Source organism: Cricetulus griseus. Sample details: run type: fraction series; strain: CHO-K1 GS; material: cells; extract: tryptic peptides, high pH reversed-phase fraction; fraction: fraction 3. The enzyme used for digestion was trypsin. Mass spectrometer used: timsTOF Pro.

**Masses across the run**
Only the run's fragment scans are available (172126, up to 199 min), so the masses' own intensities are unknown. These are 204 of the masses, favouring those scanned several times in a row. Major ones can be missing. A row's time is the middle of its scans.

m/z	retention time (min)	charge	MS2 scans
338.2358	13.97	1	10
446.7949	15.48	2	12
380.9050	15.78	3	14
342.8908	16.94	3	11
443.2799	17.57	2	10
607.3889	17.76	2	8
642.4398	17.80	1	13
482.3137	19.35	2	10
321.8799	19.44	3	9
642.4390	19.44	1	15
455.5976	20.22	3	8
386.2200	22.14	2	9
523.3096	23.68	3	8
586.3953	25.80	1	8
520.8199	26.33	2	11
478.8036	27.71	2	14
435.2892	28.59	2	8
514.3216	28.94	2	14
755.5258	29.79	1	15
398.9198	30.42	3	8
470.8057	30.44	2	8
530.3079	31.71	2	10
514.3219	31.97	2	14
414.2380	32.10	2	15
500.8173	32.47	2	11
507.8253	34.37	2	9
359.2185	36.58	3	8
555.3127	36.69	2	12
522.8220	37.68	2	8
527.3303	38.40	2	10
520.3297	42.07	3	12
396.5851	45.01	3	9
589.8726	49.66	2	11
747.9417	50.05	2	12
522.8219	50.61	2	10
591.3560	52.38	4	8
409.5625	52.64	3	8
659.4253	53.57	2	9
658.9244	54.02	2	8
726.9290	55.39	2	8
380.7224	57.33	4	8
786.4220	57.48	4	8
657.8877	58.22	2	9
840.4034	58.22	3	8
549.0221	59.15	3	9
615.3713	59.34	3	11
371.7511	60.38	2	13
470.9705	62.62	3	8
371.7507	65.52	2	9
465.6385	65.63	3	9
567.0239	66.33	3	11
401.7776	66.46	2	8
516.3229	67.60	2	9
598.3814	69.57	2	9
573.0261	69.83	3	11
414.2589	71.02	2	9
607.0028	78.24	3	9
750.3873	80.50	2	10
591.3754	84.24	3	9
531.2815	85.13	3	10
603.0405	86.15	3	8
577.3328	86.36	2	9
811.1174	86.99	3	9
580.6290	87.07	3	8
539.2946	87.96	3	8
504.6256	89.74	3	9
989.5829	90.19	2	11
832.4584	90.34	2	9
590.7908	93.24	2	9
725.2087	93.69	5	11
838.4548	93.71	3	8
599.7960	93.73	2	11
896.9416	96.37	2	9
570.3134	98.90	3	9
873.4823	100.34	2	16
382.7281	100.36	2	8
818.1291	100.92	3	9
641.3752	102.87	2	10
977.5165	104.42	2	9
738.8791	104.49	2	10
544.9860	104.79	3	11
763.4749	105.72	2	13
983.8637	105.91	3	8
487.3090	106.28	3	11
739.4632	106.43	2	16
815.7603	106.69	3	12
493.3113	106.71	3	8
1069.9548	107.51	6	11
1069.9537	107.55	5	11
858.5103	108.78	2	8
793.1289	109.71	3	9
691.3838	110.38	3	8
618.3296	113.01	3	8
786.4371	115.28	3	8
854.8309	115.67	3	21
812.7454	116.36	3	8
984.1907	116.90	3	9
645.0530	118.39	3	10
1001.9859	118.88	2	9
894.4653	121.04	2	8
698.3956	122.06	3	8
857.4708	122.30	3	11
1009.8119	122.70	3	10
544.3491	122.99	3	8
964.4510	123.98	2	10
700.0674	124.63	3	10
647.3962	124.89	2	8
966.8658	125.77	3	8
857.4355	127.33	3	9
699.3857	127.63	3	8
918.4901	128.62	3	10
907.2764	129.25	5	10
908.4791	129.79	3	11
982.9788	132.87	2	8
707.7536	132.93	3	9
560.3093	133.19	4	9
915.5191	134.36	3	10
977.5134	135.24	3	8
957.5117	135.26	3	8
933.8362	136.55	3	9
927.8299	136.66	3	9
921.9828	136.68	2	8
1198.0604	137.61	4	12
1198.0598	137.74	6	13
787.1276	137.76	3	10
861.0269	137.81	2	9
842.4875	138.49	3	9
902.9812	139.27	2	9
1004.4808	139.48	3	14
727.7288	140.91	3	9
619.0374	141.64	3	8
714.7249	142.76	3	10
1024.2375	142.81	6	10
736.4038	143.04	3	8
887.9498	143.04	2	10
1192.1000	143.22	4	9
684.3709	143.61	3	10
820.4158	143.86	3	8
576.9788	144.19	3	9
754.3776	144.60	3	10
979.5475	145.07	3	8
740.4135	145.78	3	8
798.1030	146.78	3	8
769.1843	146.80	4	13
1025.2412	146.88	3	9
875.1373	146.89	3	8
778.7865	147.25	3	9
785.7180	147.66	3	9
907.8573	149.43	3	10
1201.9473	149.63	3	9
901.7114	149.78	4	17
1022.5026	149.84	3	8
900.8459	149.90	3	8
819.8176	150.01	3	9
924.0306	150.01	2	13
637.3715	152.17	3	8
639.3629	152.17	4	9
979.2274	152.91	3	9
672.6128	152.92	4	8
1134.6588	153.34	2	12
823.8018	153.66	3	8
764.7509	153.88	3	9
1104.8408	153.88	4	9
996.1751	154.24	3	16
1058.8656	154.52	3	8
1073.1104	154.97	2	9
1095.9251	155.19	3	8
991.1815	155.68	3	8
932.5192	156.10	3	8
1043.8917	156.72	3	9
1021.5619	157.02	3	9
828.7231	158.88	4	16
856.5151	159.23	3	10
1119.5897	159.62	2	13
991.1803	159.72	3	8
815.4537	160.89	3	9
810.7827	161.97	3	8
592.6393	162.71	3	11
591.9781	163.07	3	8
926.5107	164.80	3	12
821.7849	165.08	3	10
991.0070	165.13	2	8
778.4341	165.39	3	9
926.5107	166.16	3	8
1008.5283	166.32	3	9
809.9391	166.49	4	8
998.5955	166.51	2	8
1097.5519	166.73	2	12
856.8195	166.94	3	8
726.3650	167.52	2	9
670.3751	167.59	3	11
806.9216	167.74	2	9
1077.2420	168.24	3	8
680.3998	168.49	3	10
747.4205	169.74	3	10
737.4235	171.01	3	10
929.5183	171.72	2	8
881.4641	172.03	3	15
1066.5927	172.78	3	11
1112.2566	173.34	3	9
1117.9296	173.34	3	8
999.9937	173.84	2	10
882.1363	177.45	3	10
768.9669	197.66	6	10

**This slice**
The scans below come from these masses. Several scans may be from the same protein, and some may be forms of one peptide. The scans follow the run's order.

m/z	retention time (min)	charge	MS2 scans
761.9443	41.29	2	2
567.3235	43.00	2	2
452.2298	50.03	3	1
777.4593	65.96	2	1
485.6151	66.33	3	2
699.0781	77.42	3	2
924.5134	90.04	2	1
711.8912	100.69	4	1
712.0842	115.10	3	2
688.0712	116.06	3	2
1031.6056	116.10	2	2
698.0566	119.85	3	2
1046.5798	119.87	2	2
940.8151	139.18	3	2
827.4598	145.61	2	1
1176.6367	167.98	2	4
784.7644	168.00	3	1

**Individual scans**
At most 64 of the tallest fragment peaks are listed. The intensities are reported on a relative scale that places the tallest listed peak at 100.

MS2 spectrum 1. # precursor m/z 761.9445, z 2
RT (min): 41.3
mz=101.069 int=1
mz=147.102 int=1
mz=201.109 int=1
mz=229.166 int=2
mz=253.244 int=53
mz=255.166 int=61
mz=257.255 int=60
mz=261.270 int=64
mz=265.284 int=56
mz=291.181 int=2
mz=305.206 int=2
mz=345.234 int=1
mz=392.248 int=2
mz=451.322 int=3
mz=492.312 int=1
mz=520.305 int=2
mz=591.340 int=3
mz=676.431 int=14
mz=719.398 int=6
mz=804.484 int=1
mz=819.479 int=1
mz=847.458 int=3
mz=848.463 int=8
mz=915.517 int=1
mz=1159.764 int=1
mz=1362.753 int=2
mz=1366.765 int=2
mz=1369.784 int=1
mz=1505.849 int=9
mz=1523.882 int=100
Peptide: [+304.2071]-SQAQQPQK[+304.2071] 90%
Source protein: LSM12 homolog (Lsm12, A0A8C2LC46)
Annotation:
| m/z | ion |
|---|---|
| 676.431 | y(3) |
| 719.398 | b(4) |
| 591.340 | b(3) |
| 451.322 | y(1) |
| 847.458 | b(5) |
| 392.248 | b(1) |
| 520.305 | b(2) |
| 804.484 | y(4) |
| 492.312 | a(2) |
| 915.517 | y(5)-NH3 |

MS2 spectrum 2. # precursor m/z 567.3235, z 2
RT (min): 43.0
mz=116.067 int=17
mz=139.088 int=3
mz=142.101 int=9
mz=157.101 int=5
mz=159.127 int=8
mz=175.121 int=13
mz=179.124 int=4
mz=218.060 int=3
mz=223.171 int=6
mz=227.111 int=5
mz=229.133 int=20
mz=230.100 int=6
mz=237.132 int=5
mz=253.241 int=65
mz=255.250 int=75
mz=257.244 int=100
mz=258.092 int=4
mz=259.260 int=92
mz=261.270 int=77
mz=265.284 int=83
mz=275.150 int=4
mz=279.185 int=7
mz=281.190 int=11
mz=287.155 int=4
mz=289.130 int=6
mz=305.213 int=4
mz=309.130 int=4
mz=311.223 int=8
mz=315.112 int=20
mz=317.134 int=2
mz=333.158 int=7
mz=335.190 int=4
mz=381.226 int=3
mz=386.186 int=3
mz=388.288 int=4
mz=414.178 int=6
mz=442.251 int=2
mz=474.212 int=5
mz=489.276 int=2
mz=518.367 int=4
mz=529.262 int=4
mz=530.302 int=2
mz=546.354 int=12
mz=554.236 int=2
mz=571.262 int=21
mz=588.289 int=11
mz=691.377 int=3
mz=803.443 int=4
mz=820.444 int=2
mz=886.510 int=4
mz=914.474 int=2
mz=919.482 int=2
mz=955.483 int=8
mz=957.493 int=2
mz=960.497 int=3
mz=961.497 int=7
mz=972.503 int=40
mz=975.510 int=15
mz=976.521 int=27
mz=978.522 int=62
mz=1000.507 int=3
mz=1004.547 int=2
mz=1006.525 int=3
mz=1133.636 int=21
Peptide: [+42.0106]-AK[+304.2071]PC[+57.0215]GVR 90%
Source protein: Proteasome activator complex subunit 2 (Psme2, G3HDE3)
Annotation:
| m/z | ion |
|---|---|
| 571.262 | y(5)-NH3 |
| 1133.636 | precursor |
| 175.121 | y(1) |
| 546.354 | b(2) |
| 588.289 | y(5) |
| 474.212 | y(4)-NH3 |
| 803.443 | b(4) |
| 518.367 | a(2) |
| 305.213 | whole tag |

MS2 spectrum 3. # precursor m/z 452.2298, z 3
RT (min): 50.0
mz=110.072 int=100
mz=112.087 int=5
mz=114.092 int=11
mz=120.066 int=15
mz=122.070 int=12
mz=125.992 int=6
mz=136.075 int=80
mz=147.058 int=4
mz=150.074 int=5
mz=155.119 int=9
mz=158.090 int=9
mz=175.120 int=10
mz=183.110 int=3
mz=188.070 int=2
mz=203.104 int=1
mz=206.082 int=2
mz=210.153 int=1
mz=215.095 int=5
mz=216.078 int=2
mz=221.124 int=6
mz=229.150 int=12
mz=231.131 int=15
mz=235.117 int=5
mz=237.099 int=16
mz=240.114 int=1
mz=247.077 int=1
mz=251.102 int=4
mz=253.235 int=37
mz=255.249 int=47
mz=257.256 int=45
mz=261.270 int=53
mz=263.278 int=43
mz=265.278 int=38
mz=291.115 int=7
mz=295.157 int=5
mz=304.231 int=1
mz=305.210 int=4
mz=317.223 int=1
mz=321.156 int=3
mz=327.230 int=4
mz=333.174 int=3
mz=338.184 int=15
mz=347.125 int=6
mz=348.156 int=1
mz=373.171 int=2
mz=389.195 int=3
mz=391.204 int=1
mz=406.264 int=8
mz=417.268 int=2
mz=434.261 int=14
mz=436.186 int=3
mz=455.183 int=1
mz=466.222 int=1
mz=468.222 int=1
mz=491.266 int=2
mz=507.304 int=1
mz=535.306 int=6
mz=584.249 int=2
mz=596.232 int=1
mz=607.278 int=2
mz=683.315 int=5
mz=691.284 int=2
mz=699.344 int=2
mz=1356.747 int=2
Peptide: [+304.2071]-ETHVMDYR 98%
Source protein: Proteasome activator complex subunit 2 (Psme2, G3HDE3)
Annotation:
| m/z | ion |
|---|---|
| 110.072 | H immonium |
| 136.075 | Y immonium |
| 338.184 | y(2) |
| 434.261 | b(1) |
| 175.120 | y(1) |
| 158.090 | y(1)-NH3 |
| 406.264 | a(1) |
| 535.306 | b(2) |
| 112.087 | R-NH3 immonium |
| 683.315 | y(5) |
| 436.186 | y(3)-NH3 |
| 321.156 | y(2)-NH3 |
| 584.249 | y(4) |
| 507.304 | a(2) |

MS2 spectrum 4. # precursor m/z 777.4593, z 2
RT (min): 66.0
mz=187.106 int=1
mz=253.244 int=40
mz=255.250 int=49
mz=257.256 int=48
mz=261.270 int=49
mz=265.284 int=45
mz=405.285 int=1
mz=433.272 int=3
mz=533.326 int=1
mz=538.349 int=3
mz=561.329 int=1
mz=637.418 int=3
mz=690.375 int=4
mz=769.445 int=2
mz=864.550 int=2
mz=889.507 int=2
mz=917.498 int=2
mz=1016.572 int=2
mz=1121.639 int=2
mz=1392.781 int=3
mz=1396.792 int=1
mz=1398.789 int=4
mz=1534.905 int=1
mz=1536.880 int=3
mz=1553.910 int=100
Peptide: [+304.2071]-QQEGGIVSK[+304.2071] 90%
Source protein: Heat shock protein beta-8 (Hspb8, G3GU64)
Annotation:
| m/z | ion |
|---|---|
| 1553.910 | precursor |
| 690.375 | b(3) |
| 637.418 | y(3) |
| 538.349 | y(2) |
| 433.272 | b(1) |
| 1016.572 | b(7) |
| 917.498 | b(6) |
| 1121.639 | y(8) |
| 889.507 | a(6) |
| 864.550 | y(6) |
| 561.329 | b(2) |

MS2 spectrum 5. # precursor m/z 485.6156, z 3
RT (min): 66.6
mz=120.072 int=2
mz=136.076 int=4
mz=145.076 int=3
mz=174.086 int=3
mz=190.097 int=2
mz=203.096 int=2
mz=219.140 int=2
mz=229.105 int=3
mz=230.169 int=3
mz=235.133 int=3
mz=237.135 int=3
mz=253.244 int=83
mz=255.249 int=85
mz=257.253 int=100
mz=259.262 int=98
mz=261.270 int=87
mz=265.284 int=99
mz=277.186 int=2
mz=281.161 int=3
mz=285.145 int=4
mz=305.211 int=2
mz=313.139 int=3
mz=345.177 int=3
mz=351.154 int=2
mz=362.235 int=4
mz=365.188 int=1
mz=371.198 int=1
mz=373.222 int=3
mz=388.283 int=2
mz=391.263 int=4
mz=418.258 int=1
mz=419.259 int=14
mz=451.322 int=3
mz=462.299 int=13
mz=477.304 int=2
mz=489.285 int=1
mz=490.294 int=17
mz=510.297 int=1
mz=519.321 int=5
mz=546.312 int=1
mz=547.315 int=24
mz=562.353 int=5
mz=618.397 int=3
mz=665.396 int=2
Peptide: unidentified

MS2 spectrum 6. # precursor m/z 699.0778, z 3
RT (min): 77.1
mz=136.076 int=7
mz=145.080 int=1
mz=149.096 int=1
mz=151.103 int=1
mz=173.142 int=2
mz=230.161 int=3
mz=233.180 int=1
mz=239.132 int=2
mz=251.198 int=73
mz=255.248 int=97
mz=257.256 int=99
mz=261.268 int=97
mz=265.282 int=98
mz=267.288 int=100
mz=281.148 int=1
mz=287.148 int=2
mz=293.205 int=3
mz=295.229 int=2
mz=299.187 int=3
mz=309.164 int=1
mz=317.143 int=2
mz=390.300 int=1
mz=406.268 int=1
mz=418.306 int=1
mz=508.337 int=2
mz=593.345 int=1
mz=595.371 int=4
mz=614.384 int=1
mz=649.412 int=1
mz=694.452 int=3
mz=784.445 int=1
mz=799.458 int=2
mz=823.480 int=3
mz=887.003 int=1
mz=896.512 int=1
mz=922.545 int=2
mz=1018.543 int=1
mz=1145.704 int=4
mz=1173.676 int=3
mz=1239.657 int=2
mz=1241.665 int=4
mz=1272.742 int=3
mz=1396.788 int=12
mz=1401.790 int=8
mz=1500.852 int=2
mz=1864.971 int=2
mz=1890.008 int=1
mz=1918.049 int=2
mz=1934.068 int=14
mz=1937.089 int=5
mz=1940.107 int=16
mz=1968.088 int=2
Peptide: [+304.2071]-TK[+304.2071]DGYVEVSGK[+304.2071] 90%
Source protein: Heat shock protein beta-8 (Hspb8, G3GU64)
Annotation:
| m/z | ion |
|---|---|
| 1401.790 | b(7) |
| 136.076 | Y immonium |
| 595.371 | y(3) |
| 1173.676 | b(5) |
| 823.480 | y(5) |
| 1272.742 | b(6) |
| 694.452 | y(4) |
| 508.337 | y(2) |
| 922.545 | y(6) |
| 1500.852 | b(8) |
| 1239.657 | y(9)-H2O |
| 406.268 | b(1) |

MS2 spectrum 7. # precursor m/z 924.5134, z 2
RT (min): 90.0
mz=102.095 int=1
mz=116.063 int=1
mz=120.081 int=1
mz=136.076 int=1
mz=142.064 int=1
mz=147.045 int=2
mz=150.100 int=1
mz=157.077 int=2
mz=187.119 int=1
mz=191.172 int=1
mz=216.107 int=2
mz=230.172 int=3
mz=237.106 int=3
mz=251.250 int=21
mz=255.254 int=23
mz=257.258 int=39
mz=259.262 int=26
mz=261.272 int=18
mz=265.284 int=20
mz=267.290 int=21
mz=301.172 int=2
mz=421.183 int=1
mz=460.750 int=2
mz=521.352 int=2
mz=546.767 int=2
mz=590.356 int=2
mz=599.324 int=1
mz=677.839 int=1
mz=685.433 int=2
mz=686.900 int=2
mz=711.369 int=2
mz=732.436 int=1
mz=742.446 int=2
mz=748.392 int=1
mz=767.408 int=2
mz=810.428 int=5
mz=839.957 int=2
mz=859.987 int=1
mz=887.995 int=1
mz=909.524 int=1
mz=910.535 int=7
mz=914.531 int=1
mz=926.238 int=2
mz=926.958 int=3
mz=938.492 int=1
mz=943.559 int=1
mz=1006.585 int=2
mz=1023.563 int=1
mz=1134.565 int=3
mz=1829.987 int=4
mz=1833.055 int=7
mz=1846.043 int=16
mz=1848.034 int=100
Peptide: [+304.2071]-YENVQPAGSFK[+304.2071] 90%
Source protein: L-serine deaminase (H671_4g11725, A0A061IBB9)
Annotation:
| m/z | ion |
|---|---|
| 1848.034 | precursor |
| 910.535 | y(6) |
| 810.428 | b(4) |
| 685.433 | y(3) |
| 742.446 | y(4) |
| 711.369 | b(3) |
| 938.492 | b(5) |
| 136.076 | Y immonium |
| 120.081 | F immonium |

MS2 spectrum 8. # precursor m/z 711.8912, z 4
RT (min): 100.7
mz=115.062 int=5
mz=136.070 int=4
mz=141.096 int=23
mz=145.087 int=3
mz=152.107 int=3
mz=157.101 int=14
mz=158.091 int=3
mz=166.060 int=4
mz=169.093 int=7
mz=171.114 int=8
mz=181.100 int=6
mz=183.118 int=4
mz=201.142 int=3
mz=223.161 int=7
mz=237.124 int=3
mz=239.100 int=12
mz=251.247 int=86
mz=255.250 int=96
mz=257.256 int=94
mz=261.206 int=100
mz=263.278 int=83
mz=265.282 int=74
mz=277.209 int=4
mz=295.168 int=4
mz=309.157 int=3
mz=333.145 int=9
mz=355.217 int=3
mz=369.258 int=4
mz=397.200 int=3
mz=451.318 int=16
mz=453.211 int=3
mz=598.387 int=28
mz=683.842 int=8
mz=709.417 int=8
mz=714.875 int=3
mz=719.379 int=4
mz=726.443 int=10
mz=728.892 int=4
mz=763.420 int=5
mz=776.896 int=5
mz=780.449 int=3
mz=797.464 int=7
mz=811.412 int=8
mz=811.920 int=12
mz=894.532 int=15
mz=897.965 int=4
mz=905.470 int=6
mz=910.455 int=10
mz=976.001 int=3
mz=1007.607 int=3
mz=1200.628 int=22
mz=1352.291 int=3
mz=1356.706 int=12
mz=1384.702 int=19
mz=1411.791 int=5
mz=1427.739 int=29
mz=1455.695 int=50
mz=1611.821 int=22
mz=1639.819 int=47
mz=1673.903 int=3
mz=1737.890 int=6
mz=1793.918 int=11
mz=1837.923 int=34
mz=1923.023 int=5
Peptide: [+304.2071]-EASRPPEEPSAPSPTLPAQFK[+304.2071] 90%
Source protein: Negative elongation factor A isoform X2 (Nelfa, A0A3L7INL4)
Annotation:
| m/z | ion |
|---|---|
| 1639.819 | b(13) |
| 1837.923 | b(15) |
| 598.387 | y(2) |
| 1611.821 | a(13) |
| 1200.628 | b(8) |
| 1384.702 | b(10) |
| 451.318 | y(1) |
| 894.532 | y(5) |
| 811.920 | b(13)-H2O²⁺ iso1 |
| 1356.706 | a(10) |
| 910.455 | b(15)-H2O²⁺ |
| 726.443 | y(3) |
| 811.412 | b(13)-H2O²⁺ |
| 683.842 | b(10)-H2O²⁺ |
| 709.417 | y(3)-NH3 |
| 776.896 | b(12)²⁺ |
| 976.001 | b(16)²⁺ |
| 355.217 | y(3)-NH3²⁺ |
| 780.449 | y(4)-NH3 |
| 1007.607 | y(6) |

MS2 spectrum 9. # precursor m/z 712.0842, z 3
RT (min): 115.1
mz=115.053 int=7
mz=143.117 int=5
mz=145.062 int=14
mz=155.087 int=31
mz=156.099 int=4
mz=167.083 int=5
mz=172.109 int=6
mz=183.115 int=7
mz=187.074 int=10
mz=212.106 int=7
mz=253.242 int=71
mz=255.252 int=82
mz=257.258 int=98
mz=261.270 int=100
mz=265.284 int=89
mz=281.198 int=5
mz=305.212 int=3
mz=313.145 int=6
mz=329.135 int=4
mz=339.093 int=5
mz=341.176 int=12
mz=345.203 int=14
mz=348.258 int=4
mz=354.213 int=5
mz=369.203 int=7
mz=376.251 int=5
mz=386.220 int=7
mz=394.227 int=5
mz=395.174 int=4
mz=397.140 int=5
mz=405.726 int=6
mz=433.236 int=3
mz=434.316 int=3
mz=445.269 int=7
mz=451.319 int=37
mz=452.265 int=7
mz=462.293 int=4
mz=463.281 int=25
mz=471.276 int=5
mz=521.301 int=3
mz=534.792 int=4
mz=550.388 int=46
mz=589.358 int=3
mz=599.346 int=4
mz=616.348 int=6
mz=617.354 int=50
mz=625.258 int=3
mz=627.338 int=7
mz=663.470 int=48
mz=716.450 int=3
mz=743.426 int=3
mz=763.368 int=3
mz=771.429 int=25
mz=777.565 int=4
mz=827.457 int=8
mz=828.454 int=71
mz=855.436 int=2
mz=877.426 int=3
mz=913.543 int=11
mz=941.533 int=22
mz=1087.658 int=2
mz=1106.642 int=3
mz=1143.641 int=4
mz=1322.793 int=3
Peptide: [+304.2071]-ASPGPGGLSGGESLLVK[+304.2071] 99%
Source protein: Striatin-4 (Strn4, A0A9J7H8D5)
Annotation:
| m/z | ion |
|---|---|
| 828.454 | b(7) |
| 617.354 | b(4) |
| 663.470 | y(3) |
| 550.388 | y(2) |
| 451.319 | y(1) |
| 463.281 | b(2) |
| 771.429 | b(6) |
| 941.533 | b(8) |
| 913.543 | a(8) |
| 445.269 | b(2)-H2O |
| 376.251 | b(1) |
| 599.346 | b(4)-H2O |
| 348.258 | a(1) |
| 305.212 | whole tag |
| 589.358 | a(4) |

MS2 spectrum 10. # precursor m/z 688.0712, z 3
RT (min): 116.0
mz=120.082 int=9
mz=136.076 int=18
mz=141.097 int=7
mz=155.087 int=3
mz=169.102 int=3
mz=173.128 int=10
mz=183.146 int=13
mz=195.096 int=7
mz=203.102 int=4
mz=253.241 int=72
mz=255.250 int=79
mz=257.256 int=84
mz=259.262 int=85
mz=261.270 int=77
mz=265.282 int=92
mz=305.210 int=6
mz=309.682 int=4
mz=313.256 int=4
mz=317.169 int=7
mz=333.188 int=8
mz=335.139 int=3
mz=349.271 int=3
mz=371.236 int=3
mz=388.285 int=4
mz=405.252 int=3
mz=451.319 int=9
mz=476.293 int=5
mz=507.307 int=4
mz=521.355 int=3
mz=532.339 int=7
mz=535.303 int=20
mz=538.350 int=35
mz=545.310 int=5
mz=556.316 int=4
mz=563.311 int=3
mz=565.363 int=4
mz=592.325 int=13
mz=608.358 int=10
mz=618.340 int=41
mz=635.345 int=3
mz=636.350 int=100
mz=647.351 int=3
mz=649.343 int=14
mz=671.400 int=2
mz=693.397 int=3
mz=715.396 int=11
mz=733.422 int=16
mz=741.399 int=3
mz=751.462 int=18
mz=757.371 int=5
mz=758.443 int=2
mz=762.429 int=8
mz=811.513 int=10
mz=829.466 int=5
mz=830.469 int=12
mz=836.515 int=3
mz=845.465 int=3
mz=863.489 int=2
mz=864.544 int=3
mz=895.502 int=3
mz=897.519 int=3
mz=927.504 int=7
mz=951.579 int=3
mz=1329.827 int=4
Peptide: [+304.2071]-TETPPPLASLNVSK[+304.2071] 99%
Source protein: LSM12 homolog (Lsm12, A0A8C2LC46)
Annotation:
| m/z | ion |
|---|---|
| 636.350 | b(3) |
| 618.340 | b(3)-H2O |
| 538.350 | y(2) |
| 535.303 | b(2) |
| 751.462 | y(4) |
| 715.396 | b(4)-H2O |
| 608.358 | a(3) |
| 451.319 | y(1) |
| 927.504 | b(6) |
| 476.293 | y(6)²⁺ |
| 507.307 | a(2) |
| 864.544 | y(5) |
| 951.579 | y(6) |
| 405.252 | int. PPPL |

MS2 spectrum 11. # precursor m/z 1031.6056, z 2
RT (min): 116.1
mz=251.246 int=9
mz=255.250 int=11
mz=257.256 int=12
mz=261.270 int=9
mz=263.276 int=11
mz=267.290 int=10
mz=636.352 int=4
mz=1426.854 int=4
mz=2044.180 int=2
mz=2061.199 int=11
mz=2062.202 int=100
Peptide: [+304.2071]-TETPPPLASLNVSK[+304.2071] 60%
Source protein: LSM12 homolog (Lsm12, A0A8C2LC46), if the peptide is right
Annotation:
| m/z | ion |
|---|---|
| 2062.202 | precursor |
| 1426.854 | y(11) |
| 636.352 | b(3) |

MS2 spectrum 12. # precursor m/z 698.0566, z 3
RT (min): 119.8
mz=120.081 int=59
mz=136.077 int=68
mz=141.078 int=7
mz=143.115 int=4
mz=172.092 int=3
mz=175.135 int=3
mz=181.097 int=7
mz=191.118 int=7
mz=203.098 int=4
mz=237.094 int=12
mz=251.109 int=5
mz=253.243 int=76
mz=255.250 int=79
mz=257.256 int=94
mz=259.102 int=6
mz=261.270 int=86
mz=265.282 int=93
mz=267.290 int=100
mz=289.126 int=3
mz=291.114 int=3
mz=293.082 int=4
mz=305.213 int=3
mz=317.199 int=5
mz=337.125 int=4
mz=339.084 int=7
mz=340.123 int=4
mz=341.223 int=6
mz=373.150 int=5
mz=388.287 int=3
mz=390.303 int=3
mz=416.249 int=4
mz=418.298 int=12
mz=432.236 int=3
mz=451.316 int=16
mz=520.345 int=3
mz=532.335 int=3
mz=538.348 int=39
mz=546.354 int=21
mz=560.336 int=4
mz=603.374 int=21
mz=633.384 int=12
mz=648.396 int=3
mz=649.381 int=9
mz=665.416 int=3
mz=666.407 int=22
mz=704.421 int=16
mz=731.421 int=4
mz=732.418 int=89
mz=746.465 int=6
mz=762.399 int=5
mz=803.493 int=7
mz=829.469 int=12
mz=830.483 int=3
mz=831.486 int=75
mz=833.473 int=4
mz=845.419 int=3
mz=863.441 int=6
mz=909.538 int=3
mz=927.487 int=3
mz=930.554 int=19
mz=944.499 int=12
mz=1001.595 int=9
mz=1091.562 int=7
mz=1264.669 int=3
Peptide: [+304.2071]-LQGEVVAFDYQSK[+304.2071] 99%
Source protein: LSM12 homolog (Lsm12, A0A8C2LC46)
Annotation:
| m/z | ion |
|---|---|
| 732.418 | b(4) |
| 831.486 | b(5) |
| 136.077 | Y immonium |
| 120.081 | F immonium |
| 538.348 | y(2) |
| 666.407 | y(3) |
| 603.374 | b(3) |
| 546.354 | b(2) |
| 930.554 | b(6) |
| 704.421 | a(4) |
| 451.316 | y(1) |
| 829.469 | y(4) |
| 418.298 | b(1) |
| 944.499 | y(5) |
| 649.381 | y(3)-NH3 |
| 1001.595 | b(7) |
| 1091.562 | y(6) |
| 803.493 | a(5) |
| 648.396 | y(3)-H2O |
| 305.213 | whole tag |
| 390.303 | a(1) |

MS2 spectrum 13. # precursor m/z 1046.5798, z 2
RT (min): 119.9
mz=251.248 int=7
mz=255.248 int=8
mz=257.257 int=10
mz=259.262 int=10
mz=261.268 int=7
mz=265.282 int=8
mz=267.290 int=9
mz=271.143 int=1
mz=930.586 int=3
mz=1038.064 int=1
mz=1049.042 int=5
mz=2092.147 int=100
Peptide: [+304.2071]-LQGEVVAFDYQSK[+304.2071] 60%
Source protein: LSM12 homolog (Lsm12, A0A8C2LC46), if the peptide is right
Annotation:
| m/z | ion |
|---|---|
| 2092.147 | precursor |
| 1038.064 | precursor-NH3²⁺ |

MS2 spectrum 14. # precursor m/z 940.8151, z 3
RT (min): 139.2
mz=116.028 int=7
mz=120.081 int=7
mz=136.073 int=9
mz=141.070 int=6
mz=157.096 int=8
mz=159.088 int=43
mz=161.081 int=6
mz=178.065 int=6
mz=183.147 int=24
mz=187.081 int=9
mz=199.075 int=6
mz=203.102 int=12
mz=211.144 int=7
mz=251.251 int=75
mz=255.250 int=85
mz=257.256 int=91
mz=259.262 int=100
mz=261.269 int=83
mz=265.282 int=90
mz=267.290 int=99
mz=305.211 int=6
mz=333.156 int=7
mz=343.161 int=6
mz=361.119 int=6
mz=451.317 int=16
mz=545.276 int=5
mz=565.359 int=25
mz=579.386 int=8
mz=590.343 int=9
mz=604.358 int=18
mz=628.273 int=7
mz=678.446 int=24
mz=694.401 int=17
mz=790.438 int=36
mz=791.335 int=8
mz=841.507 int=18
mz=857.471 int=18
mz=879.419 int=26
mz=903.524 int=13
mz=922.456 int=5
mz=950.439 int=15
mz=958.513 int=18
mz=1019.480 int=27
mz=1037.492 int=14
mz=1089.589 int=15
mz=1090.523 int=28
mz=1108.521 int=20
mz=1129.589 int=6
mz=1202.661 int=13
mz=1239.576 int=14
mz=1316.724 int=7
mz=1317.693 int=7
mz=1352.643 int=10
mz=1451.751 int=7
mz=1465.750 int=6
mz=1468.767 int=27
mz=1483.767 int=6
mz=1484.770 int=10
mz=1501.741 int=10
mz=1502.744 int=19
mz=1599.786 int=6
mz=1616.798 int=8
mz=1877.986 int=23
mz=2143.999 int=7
Peptide: [+304.2071]-VGEC[+57.0215]EASAMLPLEC[+57.0215]QYLNK[+304.2071] 99%
Source protein: Negative elongation factor A isoform X2 (Nelfa, A0A3L7INL4)
Annotation:
| m/z | ion |
|---|---|
| 1090.523 | b(8)-H2O |
| 1468.767 | y(9) |
| 1019.480 | b(7)-H2O |
| 879.419 | b(5) |
| 565.359 | y(2) |
| 678.446 | y(3) |
| 1108.521 | b(8) |
| 841.507 | y(4) |
| 451.317 | y(1) |
| 950.439 | b(6) |
| 1239.576 | b(9) |
| 1037.492 | b(7) |
| 1352.643 | b(10) |
| 590.343 | b(3) |
| 136.073 | Y immonium |
| 791.335 | int. PLEC[+57.0215]QY |
| 628.273 | int. PLEC[+57.0215]Q |
| 1451.751 | y(9)-NH3 |
| 305.211 | whole tag |
| 1129.589 | y(6) |
| 922.456 | a(6) |

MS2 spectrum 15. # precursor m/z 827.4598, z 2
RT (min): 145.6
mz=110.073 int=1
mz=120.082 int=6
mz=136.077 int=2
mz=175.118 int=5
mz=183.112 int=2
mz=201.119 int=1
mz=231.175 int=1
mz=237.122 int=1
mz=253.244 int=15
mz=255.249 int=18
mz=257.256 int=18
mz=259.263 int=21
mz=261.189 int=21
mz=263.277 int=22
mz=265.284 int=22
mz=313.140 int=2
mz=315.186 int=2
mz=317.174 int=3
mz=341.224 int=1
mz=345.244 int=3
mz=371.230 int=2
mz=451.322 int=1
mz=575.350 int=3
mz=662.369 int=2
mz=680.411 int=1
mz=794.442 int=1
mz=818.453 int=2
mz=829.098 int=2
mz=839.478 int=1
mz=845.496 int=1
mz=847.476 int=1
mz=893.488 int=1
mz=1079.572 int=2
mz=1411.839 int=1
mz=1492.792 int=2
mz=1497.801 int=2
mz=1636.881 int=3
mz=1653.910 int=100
Peptide: [+304.2071]-DFLNVADLSSLR 70%
Source protein: Proteasome activator complex subunit 2 (Psme2, G3HDE3), if the peptide is right
Annotation:
| m/z | ion |
|---|---|
| 1653.910 | precursor |
| 120.082 | F immonium |
| 175.118 | y(1) |
| 575.350 | y(5) |
| 818.453 | precursor-H2O²⁺ |
| 1079.572 | b(7) |
| 893.488 | b(5) |
| 794.442 | b(4) |

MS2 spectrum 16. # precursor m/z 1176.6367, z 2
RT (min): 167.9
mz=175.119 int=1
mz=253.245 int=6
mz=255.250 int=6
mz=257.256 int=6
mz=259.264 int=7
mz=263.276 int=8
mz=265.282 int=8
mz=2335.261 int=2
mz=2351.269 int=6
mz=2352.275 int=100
Peptide: [+304.2071]-SQLLQEDFLNVADLSSLR 60%
Source protein: Proteasome activator complex subunit 2 (Psme2, G3HDE3), if the peptide is right
Annotation:
| m/z | ion |
|---|---|
| 2352.275 | precursor |
| 175.119 | y(1) |

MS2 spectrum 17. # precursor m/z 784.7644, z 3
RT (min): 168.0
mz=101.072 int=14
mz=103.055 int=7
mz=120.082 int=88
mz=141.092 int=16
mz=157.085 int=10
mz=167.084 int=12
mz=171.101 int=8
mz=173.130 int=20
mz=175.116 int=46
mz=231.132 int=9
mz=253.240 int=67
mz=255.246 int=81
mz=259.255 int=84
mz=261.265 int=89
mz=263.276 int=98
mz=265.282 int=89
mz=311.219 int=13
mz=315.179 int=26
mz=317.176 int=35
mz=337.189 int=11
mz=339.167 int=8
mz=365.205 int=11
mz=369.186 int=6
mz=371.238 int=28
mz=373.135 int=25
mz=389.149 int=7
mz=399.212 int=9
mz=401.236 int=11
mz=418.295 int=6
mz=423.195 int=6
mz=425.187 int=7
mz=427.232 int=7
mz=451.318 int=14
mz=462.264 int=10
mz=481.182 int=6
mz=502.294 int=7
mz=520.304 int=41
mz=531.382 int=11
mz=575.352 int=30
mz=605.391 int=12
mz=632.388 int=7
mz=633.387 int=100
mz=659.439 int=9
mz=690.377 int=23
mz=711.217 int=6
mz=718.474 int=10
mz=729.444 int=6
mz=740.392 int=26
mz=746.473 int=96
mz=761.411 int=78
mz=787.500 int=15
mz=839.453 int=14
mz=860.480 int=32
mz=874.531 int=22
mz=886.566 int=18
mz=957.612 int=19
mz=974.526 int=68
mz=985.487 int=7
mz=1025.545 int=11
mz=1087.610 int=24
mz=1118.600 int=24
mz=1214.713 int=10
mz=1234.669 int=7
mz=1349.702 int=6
Peptide: [+304.2071]-SQLLQEDFLNVADLSSLR 99%
Source protein: Proteasome activator complex subunit 2 (Psme2, G3HDE3)
Annotation:
| m/z | ion |
|---|---|
| 633.387 | b(3) |
| 746.473 | b(4) |
| 120.082 | F immonium |
| 761.411 | y(7) |
| 974.526 | y(9) |
| 175.116 | y(1) |
| 520.304 | b(2) |
| 860.480 | y(8) |
| 575.352 | y(5) |
| 373.135 | int. QED |
| 1118.600 | b(7) |
| 1087.610 | y(10) |
| 690.377 | y(6) |
| 874.531 | b(5) |
| 101.072 | Q immonium |
| 605.391 | a(3) |
| 401.236 | int. LSSL |
| 462.264 | y(4) |
| 718.474 | a(4) |
| 502.294 | b(2)-H2O |
| 1234.669 | y(11) |
| 729.444 | b(4)-NH3 |
| 1349.702 | y(12) |

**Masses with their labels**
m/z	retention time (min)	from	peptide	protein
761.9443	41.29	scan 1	[+304.2071]-SQAQQPQK[+304.2071]	Lsm12
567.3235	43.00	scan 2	[+42.0106]-AK[+304.2071]PC[+57.0215]GVR	Psme2
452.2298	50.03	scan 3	[+304.2071]-ETHVMDYR	Psme2
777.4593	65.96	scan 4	[+304.2071]-QQEGGIVSK[+304.2071]	Hspb8
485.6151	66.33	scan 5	no label	-
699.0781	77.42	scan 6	[+304.2071]-TK[+304.2071]DGYVEVSGK[+304.2071]	Hspb8
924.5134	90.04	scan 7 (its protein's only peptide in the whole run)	[+304.2071]-YENVQPAGSFK[+304.2071]	L-serine deaminase (A0A061IBB9) (rests on one peptide)
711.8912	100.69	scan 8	[+304.2071]-EASRPPEEPSAPSPTLPAQFK[+304.2071]	Nelfa
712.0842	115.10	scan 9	[+304.2071]-ASPGPGGLSGGESLLVK[+304.2071]	Strn4
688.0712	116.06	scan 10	[+304.2071]-TETPPPLASLNVSK[+304.2071]	Lsm12
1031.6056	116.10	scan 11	[+304.2071]-TETPPPLASLNVSK[+304.2071] (uncertain)	Lsm12, if the peptide is right
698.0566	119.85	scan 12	[+304.2071]-LQGEVVAFDYQSK[+304.2071]	Lsm12
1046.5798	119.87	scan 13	[+304.2071]-LQGEVVAFDYQSK[+304.2071] (uncertain)	Lsm12, if the peptide is right
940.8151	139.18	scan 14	[+304.2071]-VGEC[+57.0215]EASAMLPLEC[+57.0215]QYLNK[+304.2071]	Nelfa
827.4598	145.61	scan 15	[+304.2071]-DFLNVADLSSLR (uncertain)	Psme2, if the peptide is right
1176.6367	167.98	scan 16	[+304.2071]-SQLLQEDFLNVADLSSLR (uncertain)	Psme2, if the peptide is right
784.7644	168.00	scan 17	[+304.2071]-SQLLQEDFLNVADLSSLR	Psme2

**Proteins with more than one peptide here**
- Scans 1, 10 and 12: 3 peptides of LSM12 homolog (Lsm12, A0A8C2LC46). These scans cover residues 25-37, 73-86 and 182-189 of its 195 residues. Scans 11 and 13 may belong here too.
- Scans 2, 3 and 17: 3 peptides of Proteasome activator complex subunit 2 (Psme2, G3HDE3). These scans cover residues 2-8, 44-61 and 181-188 of its 239 residues. Scans 15 and 16 may belong here too.
- Scans 4 and 6: 2 peptides of Heat shock protein beta-8 (Hspb8, G3GU64). These scans cover residues 114-124 and 129-137 of its 196 residues.
- Scans 8 and 14: 2 peptides of Negative elongation factor A isoform X2 (Nelfa, A0A3L7INL4). These scans cover residues 128-146 and 351-371 of its 530 residues.